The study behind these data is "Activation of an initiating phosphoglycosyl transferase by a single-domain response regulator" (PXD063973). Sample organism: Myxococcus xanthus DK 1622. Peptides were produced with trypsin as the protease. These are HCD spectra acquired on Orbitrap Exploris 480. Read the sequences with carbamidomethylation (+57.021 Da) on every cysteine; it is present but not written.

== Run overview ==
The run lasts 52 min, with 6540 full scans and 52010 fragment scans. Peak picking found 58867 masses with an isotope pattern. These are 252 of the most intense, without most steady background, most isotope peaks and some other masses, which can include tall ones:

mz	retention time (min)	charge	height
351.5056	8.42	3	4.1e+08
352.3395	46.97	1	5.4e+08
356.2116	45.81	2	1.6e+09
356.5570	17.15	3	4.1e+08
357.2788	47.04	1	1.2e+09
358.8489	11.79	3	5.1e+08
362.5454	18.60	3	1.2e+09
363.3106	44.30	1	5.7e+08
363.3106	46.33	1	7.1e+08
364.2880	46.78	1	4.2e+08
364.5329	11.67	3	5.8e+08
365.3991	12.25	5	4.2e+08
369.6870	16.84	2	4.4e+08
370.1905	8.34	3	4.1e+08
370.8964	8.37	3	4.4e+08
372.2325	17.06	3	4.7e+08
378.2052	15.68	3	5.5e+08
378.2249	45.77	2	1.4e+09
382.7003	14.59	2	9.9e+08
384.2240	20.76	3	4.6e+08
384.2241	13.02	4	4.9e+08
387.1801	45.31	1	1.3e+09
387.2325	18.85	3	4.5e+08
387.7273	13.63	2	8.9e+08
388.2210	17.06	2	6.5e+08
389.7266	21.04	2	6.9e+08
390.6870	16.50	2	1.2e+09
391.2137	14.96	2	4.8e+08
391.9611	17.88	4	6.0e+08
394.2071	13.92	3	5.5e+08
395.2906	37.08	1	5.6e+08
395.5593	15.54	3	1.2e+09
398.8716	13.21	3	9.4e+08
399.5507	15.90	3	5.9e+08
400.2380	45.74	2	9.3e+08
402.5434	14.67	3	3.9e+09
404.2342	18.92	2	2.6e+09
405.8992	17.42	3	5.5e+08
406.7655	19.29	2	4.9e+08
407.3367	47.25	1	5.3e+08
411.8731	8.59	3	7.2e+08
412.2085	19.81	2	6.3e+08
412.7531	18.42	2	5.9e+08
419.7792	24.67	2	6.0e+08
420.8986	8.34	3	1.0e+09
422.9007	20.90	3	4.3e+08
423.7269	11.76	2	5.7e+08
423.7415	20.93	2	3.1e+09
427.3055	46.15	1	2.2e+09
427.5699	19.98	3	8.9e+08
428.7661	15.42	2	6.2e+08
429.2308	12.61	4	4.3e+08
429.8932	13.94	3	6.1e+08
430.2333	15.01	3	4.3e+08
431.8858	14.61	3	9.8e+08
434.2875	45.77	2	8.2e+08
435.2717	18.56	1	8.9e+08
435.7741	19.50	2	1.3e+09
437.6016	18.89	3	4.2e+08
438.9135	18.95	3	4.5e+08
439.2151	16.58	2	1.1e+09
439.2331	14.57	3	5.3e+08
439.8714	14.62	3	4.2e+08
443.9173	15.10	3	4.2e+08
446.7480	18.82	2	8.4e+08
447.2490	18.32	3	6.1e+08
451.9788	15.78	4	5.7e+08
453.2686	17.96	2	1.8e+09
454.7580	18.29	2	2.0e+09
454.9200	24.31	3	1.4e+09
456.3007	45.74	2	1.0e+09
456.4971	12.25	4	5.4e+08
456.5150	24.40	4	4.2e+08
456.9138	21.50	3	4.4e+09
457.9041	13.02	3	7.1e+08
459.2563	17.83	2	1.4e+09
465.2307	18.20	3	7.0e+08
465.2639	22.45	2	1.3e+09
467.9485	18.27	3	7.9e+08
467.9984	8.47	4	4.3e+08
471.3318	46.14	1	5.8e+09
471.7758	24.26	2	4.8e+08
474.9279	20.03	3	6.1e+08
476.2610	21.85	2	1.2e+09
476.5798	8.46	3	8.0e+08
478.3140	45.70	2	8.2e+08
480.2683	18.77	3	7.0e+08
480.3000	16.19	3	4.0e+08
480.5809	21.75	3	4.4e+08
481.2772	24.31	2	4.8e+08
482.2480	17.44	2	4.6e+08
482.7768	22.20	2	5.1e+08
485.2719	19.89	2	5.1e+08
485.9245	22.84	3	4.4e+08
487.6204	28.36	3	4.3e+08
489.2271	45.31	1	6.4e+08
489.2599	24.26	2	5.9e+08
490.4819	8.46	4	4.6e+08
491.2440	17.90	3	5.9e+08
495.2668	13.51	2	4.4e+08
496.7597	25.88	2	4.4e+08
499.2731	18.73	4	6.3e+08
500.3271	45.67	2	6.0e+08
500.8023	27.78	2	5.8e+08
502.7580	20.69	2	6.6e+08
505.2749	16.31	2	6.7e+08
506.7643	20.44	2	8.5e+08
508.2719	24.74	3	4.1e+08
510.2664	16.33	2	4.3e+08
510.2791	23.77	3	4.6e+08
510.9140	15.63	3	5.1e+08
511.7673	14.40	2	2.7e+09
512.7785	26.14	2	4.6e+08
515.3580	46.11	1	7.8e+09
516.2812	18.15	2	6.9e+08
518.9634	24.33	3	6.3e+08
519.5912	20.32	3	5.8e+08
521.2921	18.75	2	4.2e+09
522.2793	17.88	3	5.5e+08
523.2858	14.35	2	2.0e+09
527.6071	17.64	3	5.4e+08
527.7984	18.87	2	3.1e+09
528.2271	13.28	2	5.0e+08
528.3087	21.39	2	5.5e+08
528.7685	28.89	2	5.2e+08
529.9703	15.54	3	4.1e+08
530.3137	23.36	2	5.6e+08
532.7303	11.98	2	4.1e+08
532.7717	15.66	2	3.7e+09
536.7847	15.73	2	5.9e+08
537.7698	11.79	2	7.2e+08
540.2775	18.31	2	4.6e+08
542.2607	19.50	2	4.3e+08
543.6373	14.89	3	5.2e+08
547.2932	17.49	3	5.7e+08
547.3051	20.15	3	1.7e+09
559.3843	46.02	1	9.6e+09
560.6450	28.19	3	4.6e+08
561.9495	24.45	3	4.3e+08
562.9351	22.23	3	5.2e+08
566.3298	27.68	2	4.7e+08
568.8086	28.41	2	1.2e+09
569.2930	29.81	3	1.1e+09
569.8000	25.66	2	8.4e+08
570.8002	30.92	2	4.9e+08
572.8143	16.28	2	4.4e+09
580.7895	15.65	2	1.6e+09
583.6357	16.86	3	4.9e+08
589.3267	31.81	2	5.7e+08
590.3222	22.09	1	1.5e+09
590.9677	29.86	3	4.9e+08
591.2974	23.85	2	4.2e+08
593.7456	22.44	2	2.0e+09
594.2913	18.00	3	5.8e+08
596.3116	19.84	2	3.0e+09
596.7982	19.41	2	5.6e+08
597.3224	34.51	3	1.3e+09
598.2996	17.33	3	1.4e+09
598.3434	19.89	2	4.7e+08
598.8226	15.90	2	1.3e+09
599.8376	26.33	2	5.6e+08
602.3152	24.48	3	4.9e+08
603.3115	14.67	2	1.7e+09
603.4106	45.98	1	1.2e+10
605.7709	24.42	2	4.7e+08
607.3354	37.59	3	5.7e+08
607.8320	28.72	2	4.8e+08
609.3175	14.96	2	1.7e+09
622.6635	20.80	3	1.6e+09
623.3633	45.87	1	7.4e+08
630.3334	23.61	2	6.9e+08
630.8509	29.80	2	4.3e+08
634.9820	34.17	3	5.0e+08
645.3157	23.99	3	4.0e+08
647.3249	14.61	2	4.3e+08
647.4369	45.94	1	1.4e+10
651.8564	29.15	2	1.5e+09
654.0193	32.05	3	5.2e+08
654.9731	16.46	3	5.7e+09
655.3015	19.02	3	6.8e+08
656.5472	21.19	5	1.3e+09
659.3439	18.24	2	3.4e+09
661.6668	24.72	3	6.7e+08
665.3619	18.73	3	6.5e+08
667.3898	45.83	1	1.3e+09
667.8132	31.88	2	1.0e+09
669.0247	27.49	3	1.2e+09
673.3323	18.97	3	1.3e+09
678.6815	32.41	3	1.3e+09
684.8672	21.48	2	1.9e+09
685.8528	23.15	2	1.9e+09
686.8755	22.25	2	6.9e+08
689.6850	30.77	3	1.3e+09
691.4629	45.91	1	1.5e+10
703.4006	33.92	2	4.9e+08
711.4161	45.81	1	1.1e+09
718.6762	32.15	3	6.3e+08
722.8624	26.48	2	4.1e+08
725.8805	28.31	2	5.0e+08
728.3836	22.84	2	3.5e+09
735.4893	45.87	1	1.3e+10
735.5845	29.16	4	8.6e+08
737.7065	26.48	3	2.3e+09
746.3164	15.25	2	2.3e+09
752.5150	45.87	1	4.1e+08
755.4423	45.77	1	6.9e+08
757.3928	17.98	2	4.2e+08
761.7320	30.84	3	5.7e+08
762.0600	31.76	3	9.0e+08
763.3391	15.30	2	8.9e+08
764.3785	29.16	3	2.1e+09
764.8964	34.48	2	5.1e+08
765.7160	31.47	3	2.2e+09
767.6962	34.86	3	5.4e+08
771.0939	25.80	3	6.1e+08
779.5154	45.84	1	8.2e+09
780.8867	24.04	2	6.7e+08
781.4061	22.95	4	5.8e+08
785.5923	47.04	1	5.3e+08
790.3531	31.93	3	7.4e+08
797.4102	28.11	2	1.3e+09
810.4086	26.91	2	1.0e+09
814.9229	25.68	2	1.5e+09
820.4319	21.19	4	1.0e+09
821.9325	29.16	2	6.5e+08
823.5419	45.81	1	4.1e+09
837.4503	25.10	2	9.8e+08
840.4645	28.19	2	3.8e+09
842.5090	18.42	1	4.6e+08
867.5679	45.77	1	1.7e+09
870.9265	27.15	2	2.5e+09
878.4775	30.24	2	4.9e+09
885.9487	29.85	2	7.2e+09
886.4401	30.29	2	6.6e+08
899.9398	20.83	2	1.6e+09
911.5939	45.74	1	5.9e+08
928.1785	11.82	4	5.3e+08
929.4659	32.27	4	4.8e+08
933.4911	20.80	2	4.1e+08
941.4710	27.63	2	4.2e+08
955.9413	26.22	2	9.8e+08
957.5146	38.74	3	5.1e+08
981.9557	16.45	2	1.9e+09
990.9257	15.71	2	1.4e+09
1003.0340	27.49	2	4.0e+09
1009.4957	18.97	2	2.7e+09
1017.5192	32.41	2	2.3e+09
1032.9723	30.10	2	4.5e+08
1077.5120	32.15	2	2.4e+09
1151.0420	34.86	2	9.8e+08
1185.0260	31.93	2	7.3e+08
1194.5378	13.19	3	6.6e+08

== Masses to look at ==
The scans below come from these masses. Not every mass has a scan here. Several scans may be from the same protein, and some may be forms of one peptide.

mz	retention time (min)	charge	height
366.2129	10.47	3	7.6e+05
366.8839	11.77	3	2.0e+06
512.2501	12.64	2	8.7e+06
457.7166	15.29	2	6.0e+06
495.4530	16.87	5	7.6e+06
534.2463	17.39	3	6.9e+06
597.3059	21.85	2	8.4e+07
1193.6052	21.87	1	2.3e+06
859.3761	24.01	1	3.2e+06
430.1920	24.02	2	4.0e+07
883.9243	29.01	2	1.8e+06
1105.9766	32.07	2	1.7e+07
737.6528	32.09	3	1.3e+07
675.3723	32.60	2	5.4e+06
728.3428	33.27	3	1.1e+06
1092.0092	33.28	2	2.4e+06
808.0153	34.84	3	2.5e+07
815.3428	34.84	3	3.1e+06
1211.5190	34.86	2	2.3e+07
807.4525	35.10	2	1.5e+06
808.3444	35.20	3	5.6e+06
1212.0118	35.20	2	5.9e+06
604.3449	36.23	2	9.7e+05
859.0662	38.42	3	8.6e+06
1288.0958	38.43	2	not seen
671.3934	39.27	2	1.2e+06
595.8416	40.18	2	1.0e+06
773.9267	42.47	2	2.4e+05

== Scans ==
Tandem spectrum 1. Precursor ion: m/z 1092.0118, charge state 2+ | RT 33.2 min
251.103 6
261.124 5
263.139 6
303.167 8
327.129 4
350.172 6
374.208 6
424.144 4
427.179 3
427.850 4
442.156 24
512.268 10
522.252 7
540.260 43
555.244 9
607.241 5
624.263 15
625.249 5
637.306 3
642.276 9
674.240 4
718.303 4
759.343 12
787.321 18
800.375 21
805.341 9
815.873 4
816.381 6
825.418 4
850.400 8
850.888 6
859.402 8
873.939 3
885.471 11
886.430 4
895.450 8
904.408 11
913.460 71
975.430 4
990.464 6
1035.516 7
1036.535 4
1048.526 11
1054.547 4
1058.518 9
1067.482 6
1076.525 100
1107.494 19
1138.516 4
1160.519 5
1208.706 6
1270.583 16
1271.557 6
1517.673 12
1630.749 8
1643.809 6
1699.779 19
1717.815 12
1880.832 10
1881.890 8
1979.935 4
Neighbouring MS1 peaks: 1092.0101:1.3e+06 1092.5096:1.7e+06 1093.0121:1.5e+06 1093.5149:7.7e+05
Call: HTMGLPYIYPDNDLSYVAN
ID confidence: very high
Source protein: Citrate synthase (gltA, Q1D6L0)
Peaks accounted for: 303.167: y3, 1107.494: y10, 1270.583: y11, 427.179: b4, 540.260: b5, 637.306: b6, 800.375: b7, 913.460: b8, 1076.525: b9, 1517.673: b13, 759.343: b13++, 1630.749: b14, 815.873: b14++, 1717.815: b15, 859.402: b15++, 1880.832: b16, 1979.935: b17, 990.464: b17++, 522.252: b5-H2O, 895.450: b8-H2O, 1058.518: b9-H2O, 1699.779: b15-H2O, 850.400: b15-H2O++, 850.888: b15-NH3++, 512.268: a5, 885.471: a8, 1048.526: a9, 251.103: internal SY, 261.124: internal PY, 263.139: internal YV, 327.129: internal PDN, 350.172: internal SYV, 374.208: internal LPY, 442.156: internal PDND, 555.244: internal PDNDL, 642.276: internal PDNDLS, 816.381: b14++ isotope

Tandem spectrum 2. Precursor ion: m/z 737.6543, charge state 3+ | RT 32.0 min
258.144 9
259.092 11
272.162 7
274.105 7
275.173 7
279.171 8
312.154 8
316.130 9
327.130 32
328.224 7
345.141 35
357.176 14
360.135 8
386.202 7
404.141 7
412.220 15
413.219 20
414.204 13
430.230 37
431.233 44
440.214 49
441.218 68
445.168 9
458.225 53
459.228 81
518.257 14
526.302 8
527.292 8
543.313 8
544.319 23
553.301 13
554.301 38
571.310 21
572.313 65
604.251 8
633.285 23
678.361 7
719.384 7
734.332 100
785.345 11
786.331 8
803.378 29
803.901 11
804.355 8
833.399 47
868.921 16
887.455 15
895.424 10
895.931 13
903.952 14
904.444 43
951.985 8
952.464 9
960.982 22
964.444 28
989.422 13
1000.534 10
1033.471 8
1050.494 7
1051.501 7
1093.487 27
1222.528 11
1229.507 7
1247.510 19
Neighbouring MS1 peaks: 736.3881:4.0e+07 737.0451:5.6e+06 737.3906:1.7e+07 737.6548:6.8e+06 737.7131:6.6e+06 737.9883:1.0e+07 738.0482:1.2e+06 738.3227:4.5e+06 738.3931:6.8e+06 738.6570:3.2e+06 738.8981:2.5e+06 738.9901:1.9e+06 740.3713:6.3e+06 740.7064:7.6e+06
Call: TVGWCAQWEEMVTDNEQK
ID confidence: very high
Source protein: Citrate synthase (gltA, Q1D6L0)
Peaks accounted for: 275.173: y2, 518.257: y4, 633.285: y5, 734.332: y6, 833.399: y7, 964.444: y8, 1093.487: y9, 1222.528: y10, 804.355: y13++, 258.144: b3, 604.251: b5, 989.422: b8, 1247.510: b10, 386.202: y3-H2O, 785.345: b7-H2O, 786.331: b7-NH3, 1229.507: b10-H2O, 360.135: internal CAQ, 404.141: internal GWC

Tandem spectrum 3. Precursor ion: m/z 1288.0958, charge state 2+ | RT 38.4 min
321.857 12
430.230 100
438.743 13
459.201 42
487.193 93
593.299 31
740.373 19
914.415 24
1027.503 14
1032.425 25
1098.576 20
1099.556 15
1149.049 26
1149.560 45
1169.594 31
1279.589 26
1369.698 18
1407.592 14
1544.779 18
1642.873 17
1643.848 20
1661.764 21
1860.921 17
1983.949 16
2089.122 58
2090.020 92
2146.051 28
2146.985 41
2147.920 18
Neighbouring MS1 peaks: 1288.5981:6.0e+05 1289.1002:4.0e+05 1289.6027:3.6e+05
Call: YDAHPMSMVSSTVAALSSFYPDAK
ID confidence: high
Source protein: Citrate synthase (gltA, Q1D6L0)
Peaks accounted for: 430.230: y4, 593.299: y5, 740.373: y6, 914.415: y8, 1027.503: y9, 1169.594: y11, 1369.698: y13, 1860.921: y18, 1149.049: y22++, 487.193: b4, 1032.425: b9, 1661.764: b16, 459.201: a4, 1279.589: precursor-NH3++, 1149.560: y22++ isotope

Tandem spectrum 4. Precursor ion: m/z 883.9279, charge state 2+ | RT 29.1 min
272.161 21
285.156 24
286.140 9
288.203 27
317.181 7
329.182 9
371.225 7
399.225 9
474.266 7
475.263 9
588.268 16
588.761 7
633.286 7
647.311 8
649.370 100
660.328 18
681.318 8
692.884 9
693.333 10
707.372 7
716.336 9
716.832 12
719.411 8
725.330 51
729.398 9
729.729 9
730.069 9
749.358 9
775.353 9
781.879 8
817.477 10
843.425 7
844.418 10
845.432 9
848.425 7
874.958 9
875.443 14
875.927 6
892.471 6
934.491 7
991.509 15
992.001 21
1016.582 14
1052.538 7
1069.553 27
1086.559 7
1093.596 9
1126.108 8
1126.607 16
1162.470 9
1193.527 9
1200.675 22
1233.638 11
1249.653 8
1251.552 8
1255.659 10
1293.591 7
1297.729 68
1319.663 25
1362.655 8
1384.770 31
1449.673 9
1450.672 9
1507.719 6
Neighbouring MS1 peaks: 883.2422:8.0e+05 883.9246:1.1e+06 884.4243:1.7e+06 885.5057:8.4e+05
Call: TVGSSEVDPYSAVSAGIGA
ID confidence: moderate
Source protein: Citrate synthase (gltA, Q1D6L0), if the peptide is right
Peaks accounted for: 317.181: y4, 660.328: b7, 775.353: b8, 1193.527: b12, 1450.672: b15, 1507.719: b16

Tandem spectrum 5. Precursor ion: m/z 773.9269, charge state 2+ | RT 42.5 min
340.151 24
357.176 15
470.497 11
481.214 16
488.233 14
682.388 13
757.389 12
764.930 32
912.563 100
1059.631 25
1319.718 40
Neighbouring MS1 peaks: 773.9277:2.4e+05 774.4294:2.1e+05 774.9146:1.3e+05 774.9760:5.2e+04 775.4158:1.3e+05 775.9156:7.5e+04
Call: QVEMFPVLFAIPR
ID confidence: high
Source protein: Citrate synthase (gltA, Q1D6L0)
Peaks accounted for: 912.563: y8, 1059.631: y9, 1319.718: y11, 357.176: b3, 340.151: b3-NH3, 764.930: precursor-H2O++

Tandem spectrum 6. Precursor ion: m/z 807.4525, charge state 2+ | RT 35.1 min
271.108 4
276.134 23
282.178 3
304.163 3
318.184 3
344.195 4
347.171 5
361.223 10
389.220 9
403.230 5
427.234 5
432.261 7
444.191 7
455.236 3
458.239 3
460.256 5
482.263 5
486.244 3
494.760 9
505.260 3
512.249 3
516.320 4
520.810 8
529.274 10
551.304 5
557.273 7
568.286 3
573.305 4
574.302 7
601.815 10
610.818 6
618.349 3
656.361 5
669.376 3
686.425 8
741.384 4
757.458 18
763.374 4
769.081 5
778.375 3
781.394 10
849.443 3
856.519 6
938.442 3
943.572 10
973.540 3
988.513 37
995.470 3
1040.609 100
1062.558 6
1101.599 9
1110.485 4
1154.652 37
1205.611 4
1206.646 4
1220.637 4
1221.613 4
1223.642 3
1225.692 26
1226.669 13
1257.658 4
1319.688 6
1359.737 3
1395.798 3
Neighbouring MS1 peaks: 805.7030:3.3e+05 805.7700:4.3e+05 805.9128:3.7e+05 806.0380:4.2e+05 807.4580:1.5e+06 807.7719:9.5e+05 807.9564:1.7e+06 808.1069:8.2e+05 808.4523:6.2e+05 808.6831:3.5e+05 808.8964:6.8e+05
Call: AFGLANPSVAGLLVER
ID confidence: very high
Source protein: ImpG/VasA (MXAN_4811, Q1D301)
Peaks accounted for: 304.163: y2, 403.230: y3, 516.320: y4, 686.425: y6, 757.458: y7, 856.519: y8, 943.572: y9, 1040.609: y10, 520.810: y10++, 1154.652: y11, 1225.692: y12, 1395.798: y14, 276.134: b3, 389.220: b4, 460.256: b5, 574.302: b6, 557.273: b6-NH3, 361.223: a4, 432.261: a5, 318.184: internal FGL
Probably mixed in: VGHTGTLDPLATGVLPLCLGEATK (3+), giving 505.260: y5, 618.349: y6, 778.375: y7, 988.513: y9, 1062.558: b11, 1101.599: y10, 1220.637: b13

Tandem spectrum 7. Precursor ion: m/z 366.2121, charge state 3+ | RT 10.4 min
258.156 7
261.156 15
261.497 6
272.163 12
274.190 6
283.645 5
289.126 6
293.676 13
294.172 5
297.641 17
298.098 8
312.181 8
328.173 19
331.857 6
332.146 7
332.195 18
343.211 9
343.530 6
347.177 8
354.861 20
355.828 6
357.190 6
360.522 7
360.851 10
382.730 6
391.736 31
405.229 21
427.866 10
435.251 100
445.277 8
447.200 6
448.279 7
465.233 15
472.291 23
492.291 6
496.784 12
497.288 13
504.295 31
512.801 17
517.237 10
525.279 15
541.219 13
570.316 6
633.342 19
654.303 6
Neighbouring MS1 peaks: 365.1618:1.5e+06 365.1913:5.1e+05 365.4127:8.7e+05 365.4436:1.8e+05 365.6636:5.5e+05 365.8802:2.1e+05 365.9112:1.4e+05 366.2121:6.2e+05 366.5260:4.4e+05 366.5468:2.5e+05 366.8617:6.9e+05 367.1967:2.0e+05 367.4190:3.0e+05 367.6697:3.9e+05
Call: NISPVSRPAR
ID confidence: high
Source protein: ImpG/VasA (MXAN_4811, Q1D301)
Peaks accounted for: 343.211: y3, 293.676: y5++, 391.736: y7++, 435.251: y8++, 382.730: y7-H2O++
Probably mixed in: RGNHEVMVR (3+), giving 274.190: y2, 328.173: b3, 405.229: y3, 465.233: b4, 504.295: y4, 633.342: y5

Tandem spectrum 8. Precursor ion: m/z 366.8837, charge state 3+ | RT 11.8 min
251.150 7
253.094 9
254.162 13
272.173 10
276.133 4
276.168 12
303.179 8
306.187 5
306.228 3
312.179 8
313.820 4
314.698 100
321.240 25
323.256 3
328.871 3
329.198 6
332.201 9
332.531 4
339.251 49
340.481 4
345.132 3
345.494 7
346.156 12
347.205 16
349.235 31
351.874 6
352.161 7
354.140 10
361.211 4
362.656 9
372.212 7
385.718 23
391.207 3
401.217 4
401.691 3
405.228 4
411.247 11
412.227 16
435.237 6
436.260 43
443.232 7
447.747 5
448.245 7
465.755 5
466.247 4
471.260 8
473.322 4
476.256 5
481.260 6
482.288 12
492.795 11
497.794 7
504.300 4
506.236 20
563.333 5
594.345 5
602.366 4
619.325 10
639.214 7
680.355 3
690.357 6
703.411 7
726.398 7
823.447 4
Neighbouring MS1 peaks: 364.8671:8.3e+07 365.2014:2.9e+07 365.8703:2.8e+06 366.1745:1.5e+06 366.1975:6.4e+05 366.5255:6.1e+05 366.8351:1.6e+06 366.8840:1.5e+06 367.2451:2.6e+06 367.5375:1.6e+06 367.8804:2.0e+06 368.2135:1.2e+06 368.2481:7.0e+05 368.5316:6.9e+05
Call: NIKDPLSRR
ID confidence: very high
Source protein: Citrate synthase (gltA, Q1D6L0)
Peaks accounted for: 314.698: y5++, 372.212: y6++, 436.260: y7++, 328.871: y8+++, 471.260: b4, 306.187: y5-NH3++, 361.211: precursor-NH3+++
Probably mixed in: RYADLAVHR (3+), giving 312.179: y2, 391.207: b3, 411.247: y3, 506.236: b4, 690.357: b6

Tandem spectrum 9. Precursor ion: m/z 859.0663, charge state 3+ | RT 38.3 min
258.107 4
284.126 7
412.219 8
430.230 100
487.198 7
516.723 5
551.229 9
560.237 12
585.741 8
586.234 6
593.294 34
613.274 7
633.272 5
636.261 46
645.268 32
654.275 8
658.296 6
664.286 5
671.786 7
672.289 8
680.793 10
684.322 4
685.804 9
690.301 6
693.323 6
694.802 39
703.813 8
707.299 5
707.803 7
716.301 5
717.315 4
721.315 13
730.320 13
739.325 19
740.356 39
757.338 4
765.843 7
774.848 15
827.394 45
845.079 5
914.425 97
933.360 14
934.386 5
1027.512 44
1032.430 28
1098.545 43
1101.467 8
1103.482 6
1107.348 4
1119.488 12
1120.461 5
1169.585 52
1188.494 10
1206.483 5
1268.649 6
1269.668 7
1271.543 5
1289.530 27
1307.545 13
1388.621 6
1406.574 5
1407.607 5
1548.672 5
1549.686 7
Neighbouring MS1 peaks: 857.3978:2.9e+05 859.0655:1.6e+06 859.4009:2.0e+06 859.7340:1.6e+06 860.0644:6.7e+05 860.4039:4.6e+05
The same neutral mass as scan 3, at another charge and at about the same time. Shared peaks include scan 3's b4, b9, y4, y5, y6, y8, y9 and y11.
Call: YDAHPMSMVSSTVAALSSFYPDAK
ID confidence: very high
Source protein: Citrate synthase (gltA, Q1D6L0)
Peaks accounted for: 430.230: y4, 593.294: y5, 740.356: y6, 827.394: y7, 914.425: y8, 1027.512: y9, 1098.545: y10, 1169.585: y11, 1268.649: y12, 487.198: b4, 933.360: b8, 1032.430: b9, 516.723: b9++, 560.237: b10++, 1206.483: b11, 1307.545: b12, 654.275: b12++, 703.813: b13++, 739.325: b14++, 1548.672: b15, 774.848: b15++, 412.219: y4-H2O, 1101.467: b10-H2O, 551.229: b10-H2O++, 1188.494: b11-H2O, 1289.530: b12-H2O, 645.268: b12-H2O++, 1388.621: b13-H2O, 694.802: b13-H2O++, 730.320: b14-H2O++, 765.843: b15-H2O++, 284.126: internal PDA, 633.272: internal PMSMVS, 1549.686: b15 isotope

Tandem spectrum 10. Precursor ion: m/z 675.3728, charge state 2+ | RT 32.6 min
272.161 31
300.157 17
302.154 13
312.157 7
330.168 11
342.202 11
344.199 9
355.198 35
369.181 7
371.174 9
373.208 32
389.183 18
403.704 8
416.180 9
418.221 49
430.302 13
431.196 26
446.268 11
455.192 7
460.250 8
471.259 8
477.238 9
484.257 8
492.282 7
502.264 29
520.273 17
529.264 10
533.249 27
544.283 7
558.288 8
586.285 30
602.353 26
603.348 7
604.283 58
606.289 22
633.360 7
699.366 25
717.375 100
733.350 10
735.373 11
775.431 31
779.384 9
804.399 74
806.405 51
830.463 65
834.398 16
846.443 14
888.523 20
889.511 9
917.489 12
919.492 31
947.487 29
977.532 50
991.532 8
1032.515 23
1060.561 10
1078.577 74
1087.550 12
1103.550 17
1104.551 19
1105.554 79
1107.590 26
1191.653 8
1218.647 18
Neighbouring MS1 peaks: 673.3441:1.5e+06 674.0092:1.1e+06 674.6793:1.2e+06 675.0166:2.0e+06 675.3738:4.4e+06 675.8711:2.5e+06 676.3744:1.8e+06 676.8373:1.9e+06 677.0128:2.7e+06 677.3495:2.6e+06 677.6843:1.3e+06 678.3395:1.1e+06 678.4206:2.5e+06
Call: SAITFIDGDKGIL
ID confidence: high
Source protein: Citrate synthase (gltA, Q1D6L0)
Peaks accounted for: 430.302: y4, 602.353: y6, 717.375: y7, 830.463: y8, 977.532: y9, 1078.577: y10, 1191.653: y11, 272.161: b3, 373.208: b4, 520.273: b5, 633.360: b6, 1105.554: b11, 1218.647: b12, 699.366: y7-H2O, 1060.561: y10-H2O, 355.198: b4-H2O, 502.264: b5-H2O, 1087.550: b11-H2O, 492.282: a5, 416.180: internal DGDK, 477.238: internal TFID

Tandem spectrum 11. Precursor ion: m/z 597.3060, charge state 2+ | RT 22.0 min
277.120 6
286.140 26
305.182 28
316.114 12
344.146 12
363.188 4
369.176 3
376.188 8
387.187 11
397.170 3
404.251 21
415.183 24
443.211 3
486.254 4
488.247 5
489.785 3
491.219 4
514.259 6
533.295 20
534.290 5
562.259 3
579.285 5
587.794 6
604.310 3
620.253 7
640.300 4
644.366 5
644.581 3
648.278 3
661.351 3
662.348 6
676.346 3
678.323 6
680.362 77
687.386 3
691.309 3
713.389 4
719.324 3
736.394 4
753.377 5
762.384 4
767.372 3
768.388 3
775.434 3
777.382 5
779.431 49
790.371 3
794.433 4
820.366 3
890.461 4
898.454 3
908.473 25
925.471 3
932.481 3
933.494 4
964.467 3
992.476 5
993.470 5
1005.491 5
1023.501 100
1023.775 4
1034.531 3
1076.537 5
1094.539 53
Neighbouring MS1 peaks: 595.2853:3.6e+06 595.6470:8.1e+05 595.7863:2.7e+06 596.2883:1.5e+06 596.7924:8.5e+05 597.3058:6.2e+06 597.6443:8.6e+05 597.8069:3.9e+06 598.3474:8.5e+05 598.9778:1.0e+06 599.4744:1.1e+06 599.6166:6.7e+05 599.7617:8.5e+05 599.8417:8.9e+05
Call: VADEVFEVTGK
ID confidence: very high
Source protein: Citrate synthase (gltA, Q1D6L0)
Peaks accounted for: 305.182: y3, 404.251: y4, 533.295: y5, 680.362: y6, 779.431: y7, 908.473: y8, 1023.501: y9, 1094.539: y10, 286.140: b3, 415.183: b4, 662.348: y6-H2O, 890.461: y8-H2O, 1005.491: y9-H2O, 1076.537: y10-H2O, 397.170: b4-H2O, 387.187: a4, 277.120: internal FE, 316.114: internal ADE, 344.146: internal DEV, 376.188: internal EVF

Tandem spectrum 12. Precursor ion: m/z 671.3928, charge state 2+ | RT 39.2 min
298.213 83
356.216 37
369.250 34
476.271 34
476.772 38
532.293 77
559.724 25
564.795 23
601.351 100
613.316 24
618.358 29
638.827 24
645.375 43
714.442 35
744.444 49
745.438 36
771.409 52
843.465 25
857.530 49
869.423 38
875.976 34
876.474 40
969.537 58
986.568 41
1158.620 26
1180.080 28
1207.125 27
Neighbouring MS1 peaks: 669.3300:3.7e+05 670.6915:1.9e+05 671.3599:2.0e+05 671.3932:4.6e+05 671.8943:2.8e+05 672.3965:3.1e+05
Call: ELLELVLPM[+15.9949]LR
ID confidence: very high
Source protein: Thioesterase domain protein (MXAN_3486, Q1D6P2)
Peaks accounted for: 532.293: y4, 645.375: y5, 744.444: y6, 857.530: y7, 986.568: y8, 356.216: b3, 969.537: y8-NH3

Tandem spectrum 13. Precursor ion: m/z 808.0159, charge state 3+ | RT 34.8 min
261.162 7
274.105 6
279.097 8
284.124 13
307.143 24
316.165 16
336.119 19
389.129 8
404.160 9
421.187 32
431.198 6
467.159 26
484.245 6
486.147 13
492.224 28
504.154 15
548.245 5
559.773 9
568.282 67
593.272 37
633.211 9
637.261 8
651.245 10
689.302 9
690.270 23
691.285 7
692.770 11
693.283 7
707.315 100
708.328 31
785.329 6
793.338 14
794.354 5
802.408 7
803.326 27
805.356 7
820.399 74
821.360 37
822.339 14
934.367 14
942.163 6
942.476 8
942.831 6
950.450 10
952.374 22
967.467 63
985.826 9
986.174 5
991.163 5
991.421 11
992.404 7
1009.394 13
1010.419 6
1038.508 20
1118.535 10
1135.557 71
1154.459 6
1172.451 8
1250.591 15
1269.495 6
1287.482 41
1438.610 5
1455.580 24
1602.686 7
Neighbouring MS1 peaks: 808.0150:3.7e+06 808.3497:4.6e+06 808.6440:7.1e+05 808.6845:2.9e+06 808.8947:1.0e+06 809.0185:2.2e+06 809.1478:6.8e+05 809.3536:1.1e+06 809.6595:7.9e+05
Call: TGDDDFGLMGYDPAFLNTANCK
ID confidence: very high
Source protein: Citrate synthase (gltA, Q1D6L0)
Peaks accounted for: 307.143: y2, 421.187: y3, 492.224: y4, 593.272: y5, 707.315: y6, 820.399: y7, 967.467: y8, 1038.508: y9, 1135.557: y10, 568.282: y10++, 1250.591: y11, 274.105: b3, 389.129: b4, 504.154: b5, 952.374: b9, 1009.394: b10, 1172.451: b11, 1287.482: b12, 1455.580: b14, 404.160: y3-NH3, 689.302: y6-H2O, 1118.535: y10-NH3, 559.773: y10-NH3++, 486.147: b5-H2O, 633.211: b6-H2O, 803.326: b8-H2O, 934.367: b9-H2O, 261.162: internal FL, 279.097: internal YD, 284.124: internal DPA, 316.165: internal PAF, 336.119: internal GYD, 467.159: internal MGYD

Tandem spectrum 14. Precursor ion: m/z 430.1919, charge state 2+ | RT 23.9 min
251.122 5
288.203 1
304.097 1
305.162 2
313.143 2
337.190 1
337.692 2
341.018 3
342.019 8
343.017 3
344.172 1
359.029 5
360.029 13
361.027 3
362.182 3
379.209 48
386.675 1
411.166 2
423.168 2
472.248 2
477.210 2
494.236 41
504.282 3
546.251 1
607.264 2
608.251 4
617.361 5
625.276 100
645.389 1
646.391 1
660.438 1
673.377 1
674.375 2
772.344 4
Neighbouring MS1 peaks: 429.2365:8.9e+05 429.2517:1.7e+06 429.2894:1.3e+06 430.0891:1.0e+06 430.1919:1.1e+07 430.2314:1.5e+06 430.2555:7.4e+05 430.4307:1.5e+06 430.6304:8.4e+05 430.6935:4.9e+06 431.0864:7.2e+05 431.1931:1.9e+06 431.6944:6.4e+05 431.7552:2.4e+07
Call: SFMDGFR
ID confidence: very high
Source protein: Citrate synthase (gltA, Q1D6L0)
Peaks accounted for: 379.209: y3, 494.236: y4, 625.276: y5, 313.143: y5++, 772.344: y6, 386.675: y6++, 305.162: y2-NH3, 362.182: y3-NH3, 477.210: y4-NH3, 607.264: y5-H2O, 608.251: y5-NH3, 304.097: internal MDG

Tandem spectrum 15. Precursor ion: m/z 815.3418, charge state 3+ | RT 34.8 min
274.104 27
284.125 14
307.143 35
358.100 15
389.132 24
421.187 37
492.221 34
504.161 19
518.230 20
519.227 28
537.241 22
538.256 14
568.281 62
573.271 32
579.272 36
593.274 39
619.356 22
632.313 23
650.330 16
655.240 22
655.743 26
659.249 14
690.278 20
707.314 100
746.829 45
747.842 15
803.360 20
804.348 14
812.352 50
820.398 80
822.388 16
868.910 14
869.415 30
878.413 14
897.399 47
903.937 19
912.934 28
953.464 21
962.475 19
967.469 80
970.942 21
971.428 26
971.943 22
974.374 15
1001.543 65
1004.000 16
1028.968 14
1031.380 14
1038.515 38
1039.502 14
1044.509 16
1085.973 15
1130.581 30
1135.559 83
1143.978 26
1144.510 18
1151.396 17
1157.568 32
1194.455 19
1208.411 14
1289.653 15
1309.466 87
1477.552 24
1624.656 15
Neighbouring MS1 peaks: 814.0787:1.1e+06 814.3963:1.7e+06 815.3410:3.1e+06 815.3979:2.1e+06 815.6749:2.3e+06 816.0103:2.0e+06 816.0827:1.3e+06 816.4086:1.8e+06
Call: unassigned

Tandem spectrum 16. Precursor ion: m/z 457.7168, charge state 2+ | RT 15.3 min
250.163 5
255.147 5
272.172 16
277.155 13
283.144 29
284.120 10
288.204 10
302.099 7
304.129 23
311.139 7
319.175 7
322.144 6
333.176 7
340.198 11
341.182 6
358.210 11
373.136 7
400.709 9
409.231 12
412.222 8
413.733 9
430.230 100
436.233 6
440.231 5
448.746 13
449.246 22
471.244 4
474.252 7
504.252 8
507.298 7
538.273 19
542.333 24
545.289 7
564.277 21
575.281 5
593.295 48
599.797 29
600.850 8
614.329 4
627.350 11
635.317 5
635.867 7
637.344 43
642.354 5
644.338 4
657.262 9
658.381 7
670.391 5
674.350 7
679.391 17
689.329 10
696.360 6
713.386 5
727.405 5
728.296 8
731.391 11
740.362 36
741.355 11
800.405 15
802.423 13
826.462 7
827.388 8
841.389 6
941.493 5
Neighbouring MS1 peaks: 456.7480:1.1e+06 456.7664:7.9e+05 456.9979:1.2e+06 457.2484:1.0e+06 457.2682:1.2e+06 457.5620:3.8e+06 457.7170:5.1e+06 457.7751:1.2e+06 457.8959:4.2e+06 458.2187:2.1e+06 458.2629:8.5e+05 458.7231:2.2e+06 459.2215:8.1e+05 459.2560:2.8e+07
Against scan 3, the neutral mass is about 1660.76 Da lighter. Recurring here: scan 3's y4, y5 and y6.
Call: SSFYPDAK
ID confidence: very high
Source protein: Citrate synthase (gltA, Q1D6L0)
Peaks accounted for: 333.176: y3, 430.230: y4, 593.295: y5, 740.362: y6, 827.388: y7, 322.144: b3, 412.222: y4-H2O, 575.281: y5-H2O, 304.129: b3-H2O

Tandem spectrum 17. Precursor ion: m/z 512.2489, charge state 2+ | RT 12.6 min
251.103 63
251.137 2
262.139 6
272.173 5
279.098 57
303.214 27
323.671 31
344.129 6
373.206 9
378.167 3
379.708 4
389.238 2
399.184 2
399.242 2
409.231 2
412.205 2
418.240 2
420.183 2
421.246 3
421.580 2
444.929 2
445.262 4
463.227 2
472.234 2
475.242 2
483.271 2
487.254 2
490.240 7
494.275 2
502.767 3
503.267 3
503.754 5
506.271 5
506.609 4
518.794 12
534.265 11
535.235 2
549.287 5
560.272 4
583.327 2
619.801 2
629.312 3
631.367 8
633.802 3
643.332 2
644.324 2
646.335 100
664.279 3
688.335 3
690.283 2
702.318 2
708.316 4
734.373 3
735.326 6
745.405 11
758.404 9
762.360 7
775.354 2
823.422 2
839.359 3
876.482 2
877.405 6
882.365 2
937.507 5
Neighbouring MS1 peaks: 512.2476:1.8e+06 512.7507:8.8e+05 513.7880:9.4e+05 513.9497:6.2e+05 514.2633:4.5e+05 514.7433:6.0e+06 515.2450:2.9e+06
Call: DYVPMDKR
ID confidence: very high
Source protein: Citrate synthase (gltA, Q1D6L0)
Peaks accounted for: 303.214: y2, 418.240: y3, 549.287: y4, 646.335: y5, 323.671: y5++, 745.405: y6, 373.206: y6++, 279.098: b2, 378.167: b3, 629.312: y5-NH3, 251.103: a2, 344.129: internal PMD

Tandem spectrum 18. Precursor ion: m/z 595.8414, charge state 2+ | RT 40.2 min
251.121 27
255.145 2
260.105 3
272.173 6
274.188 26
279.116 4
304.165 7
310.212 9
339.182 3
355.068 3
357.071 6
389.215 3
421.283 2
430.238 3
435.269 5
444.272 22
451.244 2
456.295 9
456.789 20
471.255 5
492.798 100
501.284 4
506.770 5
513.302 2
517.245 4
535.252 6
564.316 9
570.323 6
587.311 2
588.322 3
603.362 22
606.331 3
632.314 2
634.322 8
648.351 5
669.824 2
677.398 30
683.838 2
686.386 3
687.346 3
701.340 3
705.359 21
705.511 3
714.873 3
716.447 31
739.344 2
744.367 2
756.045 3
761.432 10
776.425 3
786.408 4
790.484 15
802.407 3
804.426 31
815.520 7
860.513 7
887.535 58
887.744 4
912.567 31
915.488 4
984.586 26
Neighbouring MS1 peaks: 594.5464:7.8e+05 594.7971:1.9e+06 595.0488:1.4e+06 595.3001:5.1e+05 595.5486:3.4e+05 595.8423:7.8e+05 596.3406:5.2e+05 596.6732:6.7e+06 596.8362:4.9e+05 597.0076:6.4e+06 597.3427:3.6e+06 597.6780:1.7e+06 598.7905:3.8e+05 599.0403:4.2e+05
Call: MFPVLFAIPR
ID confidence: very high
Source protein: Citrate synthase (gltA, Q1D6L0)
Peaks accounted for: 272.173: y2, 456.295: y4, 603.362: y5, 716.447: y6, 815.520: y7, 912.567: y8, 456.789: y8++, 279.116: b2, 588.322: b5, 255.145: y2-NH3, 251.121: a2, 310.212: internal PVL

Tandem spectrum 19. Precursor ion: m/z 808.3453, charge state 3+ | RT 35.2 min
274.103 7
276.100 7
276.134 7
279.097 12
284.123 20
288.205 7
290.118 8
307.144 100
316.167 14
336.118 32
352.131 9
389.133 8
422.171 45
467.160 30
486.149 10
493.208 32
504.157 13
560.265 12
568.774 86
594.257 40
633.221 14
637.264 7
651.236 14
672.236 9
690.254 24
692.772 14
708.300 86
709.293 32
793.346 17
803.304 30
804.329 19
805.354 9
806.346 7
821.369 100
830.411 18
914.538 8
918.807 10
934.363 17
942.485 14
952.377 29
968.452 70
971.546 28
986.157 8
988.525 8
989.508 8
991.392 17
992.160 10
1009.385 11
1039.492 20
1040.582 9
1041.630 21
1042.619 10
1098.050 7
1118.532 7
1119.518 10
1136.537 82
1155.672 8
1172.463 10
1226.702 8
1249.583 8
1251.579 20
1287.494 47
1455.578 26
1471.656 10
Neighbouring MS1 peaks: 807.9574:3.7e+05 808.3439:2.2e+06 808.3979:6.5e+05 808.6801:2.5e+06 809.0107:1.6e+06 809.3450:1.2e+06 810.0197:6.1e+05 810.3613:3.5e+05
Relative to scan 13, the neutral mass is about 0.99 Da heavier. Shared peaks include that scan's b4, b5, b9, b10, b11, b12, b14 and y2. Moved by the same mass: that scan's y3 to 422.171, y4 to 493.208, y5 to 594.257, y6 to 708.300, y8 to 968.452.
Call: TGDDDFGLMGYDPAFLNTAN[+0.9840]CK
ID confidence: very high
Source protein: Citrate synthase (gltA, Q1D6L0)
Peaks accounted for: 307.144: y2, 422.171: y3, 493.208: y4, 594.257: y5, 708.300: y6, 968.452: y8, 1039.492: y9, 1136.537: y10, 568.774: y10++, 1251.579: y11, 1471.656: y13, 274.103: b3, 389.133: b4, 504.157: b5, 651.236: b6, 952.377: b9, 1009.385: b10, 1172.463: b11, 1287.494: b12, 1455.578: b14, 290.118: y2-NH3, 1118.532: y10-H2O, 1119.518: y10-NH3, 560.265: y10-NH3++, 793.346: y14-NH3++, 486.149: b5-H2O, 633.221: b6-H2O, 934.363: b9-H2O, 991.392: b10-H2O, 279.097: internal YD, 284.123: internal DPA, 316.167: internal PAF, 336.118: internal GYD, 352.131: internal MGY, 467.160: internal MGYD

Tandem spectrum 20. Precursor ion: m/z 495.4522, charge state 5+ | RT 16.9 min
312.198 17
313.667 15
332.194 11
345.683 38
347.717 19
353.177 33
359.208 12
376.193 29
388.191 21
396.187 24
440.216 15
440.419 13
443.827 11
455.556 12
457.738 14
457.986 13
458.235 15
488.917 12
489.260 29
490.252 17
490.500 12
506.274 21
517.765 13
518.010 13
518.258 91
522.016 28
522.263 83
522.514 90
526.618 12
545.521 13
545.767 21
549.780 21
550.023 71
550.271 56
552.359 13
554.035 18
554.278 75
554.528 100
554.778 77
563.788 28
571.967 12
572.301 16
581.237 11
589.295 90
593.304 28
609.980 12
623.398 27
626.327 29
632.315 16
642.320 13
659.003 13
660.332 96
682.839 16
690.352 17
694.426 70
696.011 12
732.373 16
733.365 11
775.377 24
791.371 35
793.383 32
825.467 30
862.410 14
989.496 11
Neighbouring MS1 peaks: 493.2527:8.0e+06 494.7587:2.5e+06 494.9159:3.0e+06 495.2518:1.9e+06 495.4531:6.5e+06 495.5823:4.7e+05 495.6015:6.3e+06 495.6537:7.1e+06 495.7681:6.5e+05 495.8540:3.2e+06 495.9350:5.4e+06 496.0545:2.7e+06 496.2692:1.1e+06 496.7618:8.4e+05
Call: ELQQFNHLVTHHTYVHENVK
ID confidence: very high
Source protein: Citrate synthase (gltA, Q1D6L0)
Peaks accounted for: 626.327: y5, 313.667: y5++, 989.496: y8, 563.788: y9++, 376.193: y9+++, 632.315: y10++, 682.839: y11++, 732.373: y12++, 571.967: y14+++, 609.980: y15+++, 659.003: y16+++, 554.778: y9-H2O++, 572.301: y14+++ isotope
Probably mixed in: AKPAAIAAMAAGEQGK (3+), giving 332.194: y3, 518.258: y5, 589.295: y6, 660.332: y7, 694.426: b8, 791.371: y8, 825.467: b9, 862.410: y9

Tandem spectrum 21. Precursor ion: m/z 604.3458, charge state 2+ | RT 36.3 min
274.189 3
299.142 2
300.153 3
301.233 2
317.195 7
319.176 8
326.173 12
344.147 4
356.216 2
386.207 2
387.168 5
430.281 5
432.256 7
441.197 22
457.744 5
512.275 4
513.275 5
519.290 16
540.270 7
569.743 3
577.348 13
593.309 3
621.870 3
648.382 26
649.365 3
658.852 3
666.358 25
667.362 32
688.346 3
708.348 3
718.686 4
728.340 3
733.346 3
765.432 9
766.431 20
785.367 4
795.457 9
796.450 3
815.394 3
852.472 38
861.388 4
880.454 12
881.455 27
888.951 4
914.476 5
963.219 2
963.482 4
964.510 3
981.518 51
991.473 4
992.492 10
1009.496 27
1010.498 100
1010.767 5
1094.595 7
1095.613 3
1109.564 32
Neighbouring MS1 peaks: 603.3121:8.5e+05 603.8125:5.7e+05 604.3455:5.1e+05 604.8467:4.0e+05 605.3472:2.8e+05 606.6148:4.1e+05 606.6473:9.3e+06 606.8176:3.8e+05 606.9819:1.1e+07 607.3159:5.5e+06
Call: LLEGFAFLAAR
ID confidence: very high
Source protein: ImpG/VasA (MXAN_4811, Q1D301)
Peaks accounted for: 317.195: y3, 430.281: y4, 577.348: y5, 648.382: y6, 795.457: y7, 852.472: y8, 981.518: y9, 1094.595: y10, 356.216: b3

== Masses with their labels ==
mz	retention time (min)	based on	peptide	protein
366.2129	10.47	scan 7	NISPVSRPAR	ImpG/VasA (Q1D301)
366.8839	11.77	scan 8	NIKDPLSRR	gltA
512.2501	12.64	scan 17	DYVPMDKR	gltA
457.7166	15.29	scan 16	SSFYPDAK	gltA
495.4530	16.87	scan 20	ELQQFNHLVTHHTYVHENVK	gltA
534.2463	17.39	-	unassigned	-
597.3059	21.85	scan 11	VADEVFEVTGK	gltA
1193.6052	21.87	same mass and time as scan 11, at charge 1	VADEVFEVTGK	gltA
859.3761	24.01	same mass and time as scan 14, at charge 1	SFMDGFR	gltA
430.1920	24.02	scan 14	SFMDGFR	gltA
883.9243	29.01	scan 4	TVGSSEVDPYSAVSAGIGA (uncertain)	gltA, if the peptide is right
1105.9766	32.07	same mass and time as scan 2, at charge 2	TVGWCAQWEEMVTDNEQK	gltA
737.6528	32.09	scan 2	TVGWCAQWEEMVTDNEQK	gltA
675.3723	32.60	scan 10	SAITFIDGDKGIL	gltA
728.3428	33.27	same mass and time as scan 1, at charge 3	HTMGLPYIYPDNDLSYVAN	gltA
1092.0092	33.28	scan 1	HTMGLPYIYPDNDLSYVAN	gltA
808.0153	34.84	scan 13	TGDDDFGLMGYDPAFLNTANCK	gltA
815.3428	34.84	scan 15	unassigned	-
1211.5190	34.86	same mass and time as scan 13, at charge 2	TGDDDFGLMGYDPAFLNTANCK	gltA
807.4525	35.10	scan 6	AFGLANPSVAGLLVER	ImpG/VasA (Q1D301)
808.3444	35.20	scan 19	TGDDDFGLMGYDPAFLNTAN[+0.9840]CK	gltA
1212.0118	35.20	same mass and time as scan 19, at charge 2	TGDDDFGLMGYDPAFLNTAN[+0.9840]CK	gltA
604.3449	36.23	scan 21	LLEGFAFLAAR	ImpG/VasA (Q1D301)
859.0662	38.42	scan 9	YDAHPMSMVSSTVAALSSFYPDAK	gltA
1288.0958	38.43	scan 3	YDAHPMSMVSSTVAALSSFYPDAK	gltA
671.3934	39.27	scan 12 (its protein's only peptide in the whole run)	ELLELVLPM[+15.9949]LR	Thioesterase domain protein (Q1D6P2) (rests on one peptide)
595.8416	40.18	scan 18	MFPVLFAIPR	gltA
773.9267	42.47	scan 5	QVEMFPVLFAIPR	gltA

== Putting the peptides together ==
- Scans 1, 2, 3, 5, 8, 9, 10, 11, 13, 14, 16, 17, 18, 19 and 20: 13 peptides of Citrate synthase (gltA, Q1D6L0). These scans cover residues 36-70, 103-162, 182-200, 325-335, 378-408 and 423-430 of its 433 residues. Scan 4 may belong here too.
- Scans 6, 7 and 21: 3 peptides of ImpG/VasA (MXAN_4811, Q1D301). These scans cover residues 19-34, 43-53 and 435-444 of its 583 residues.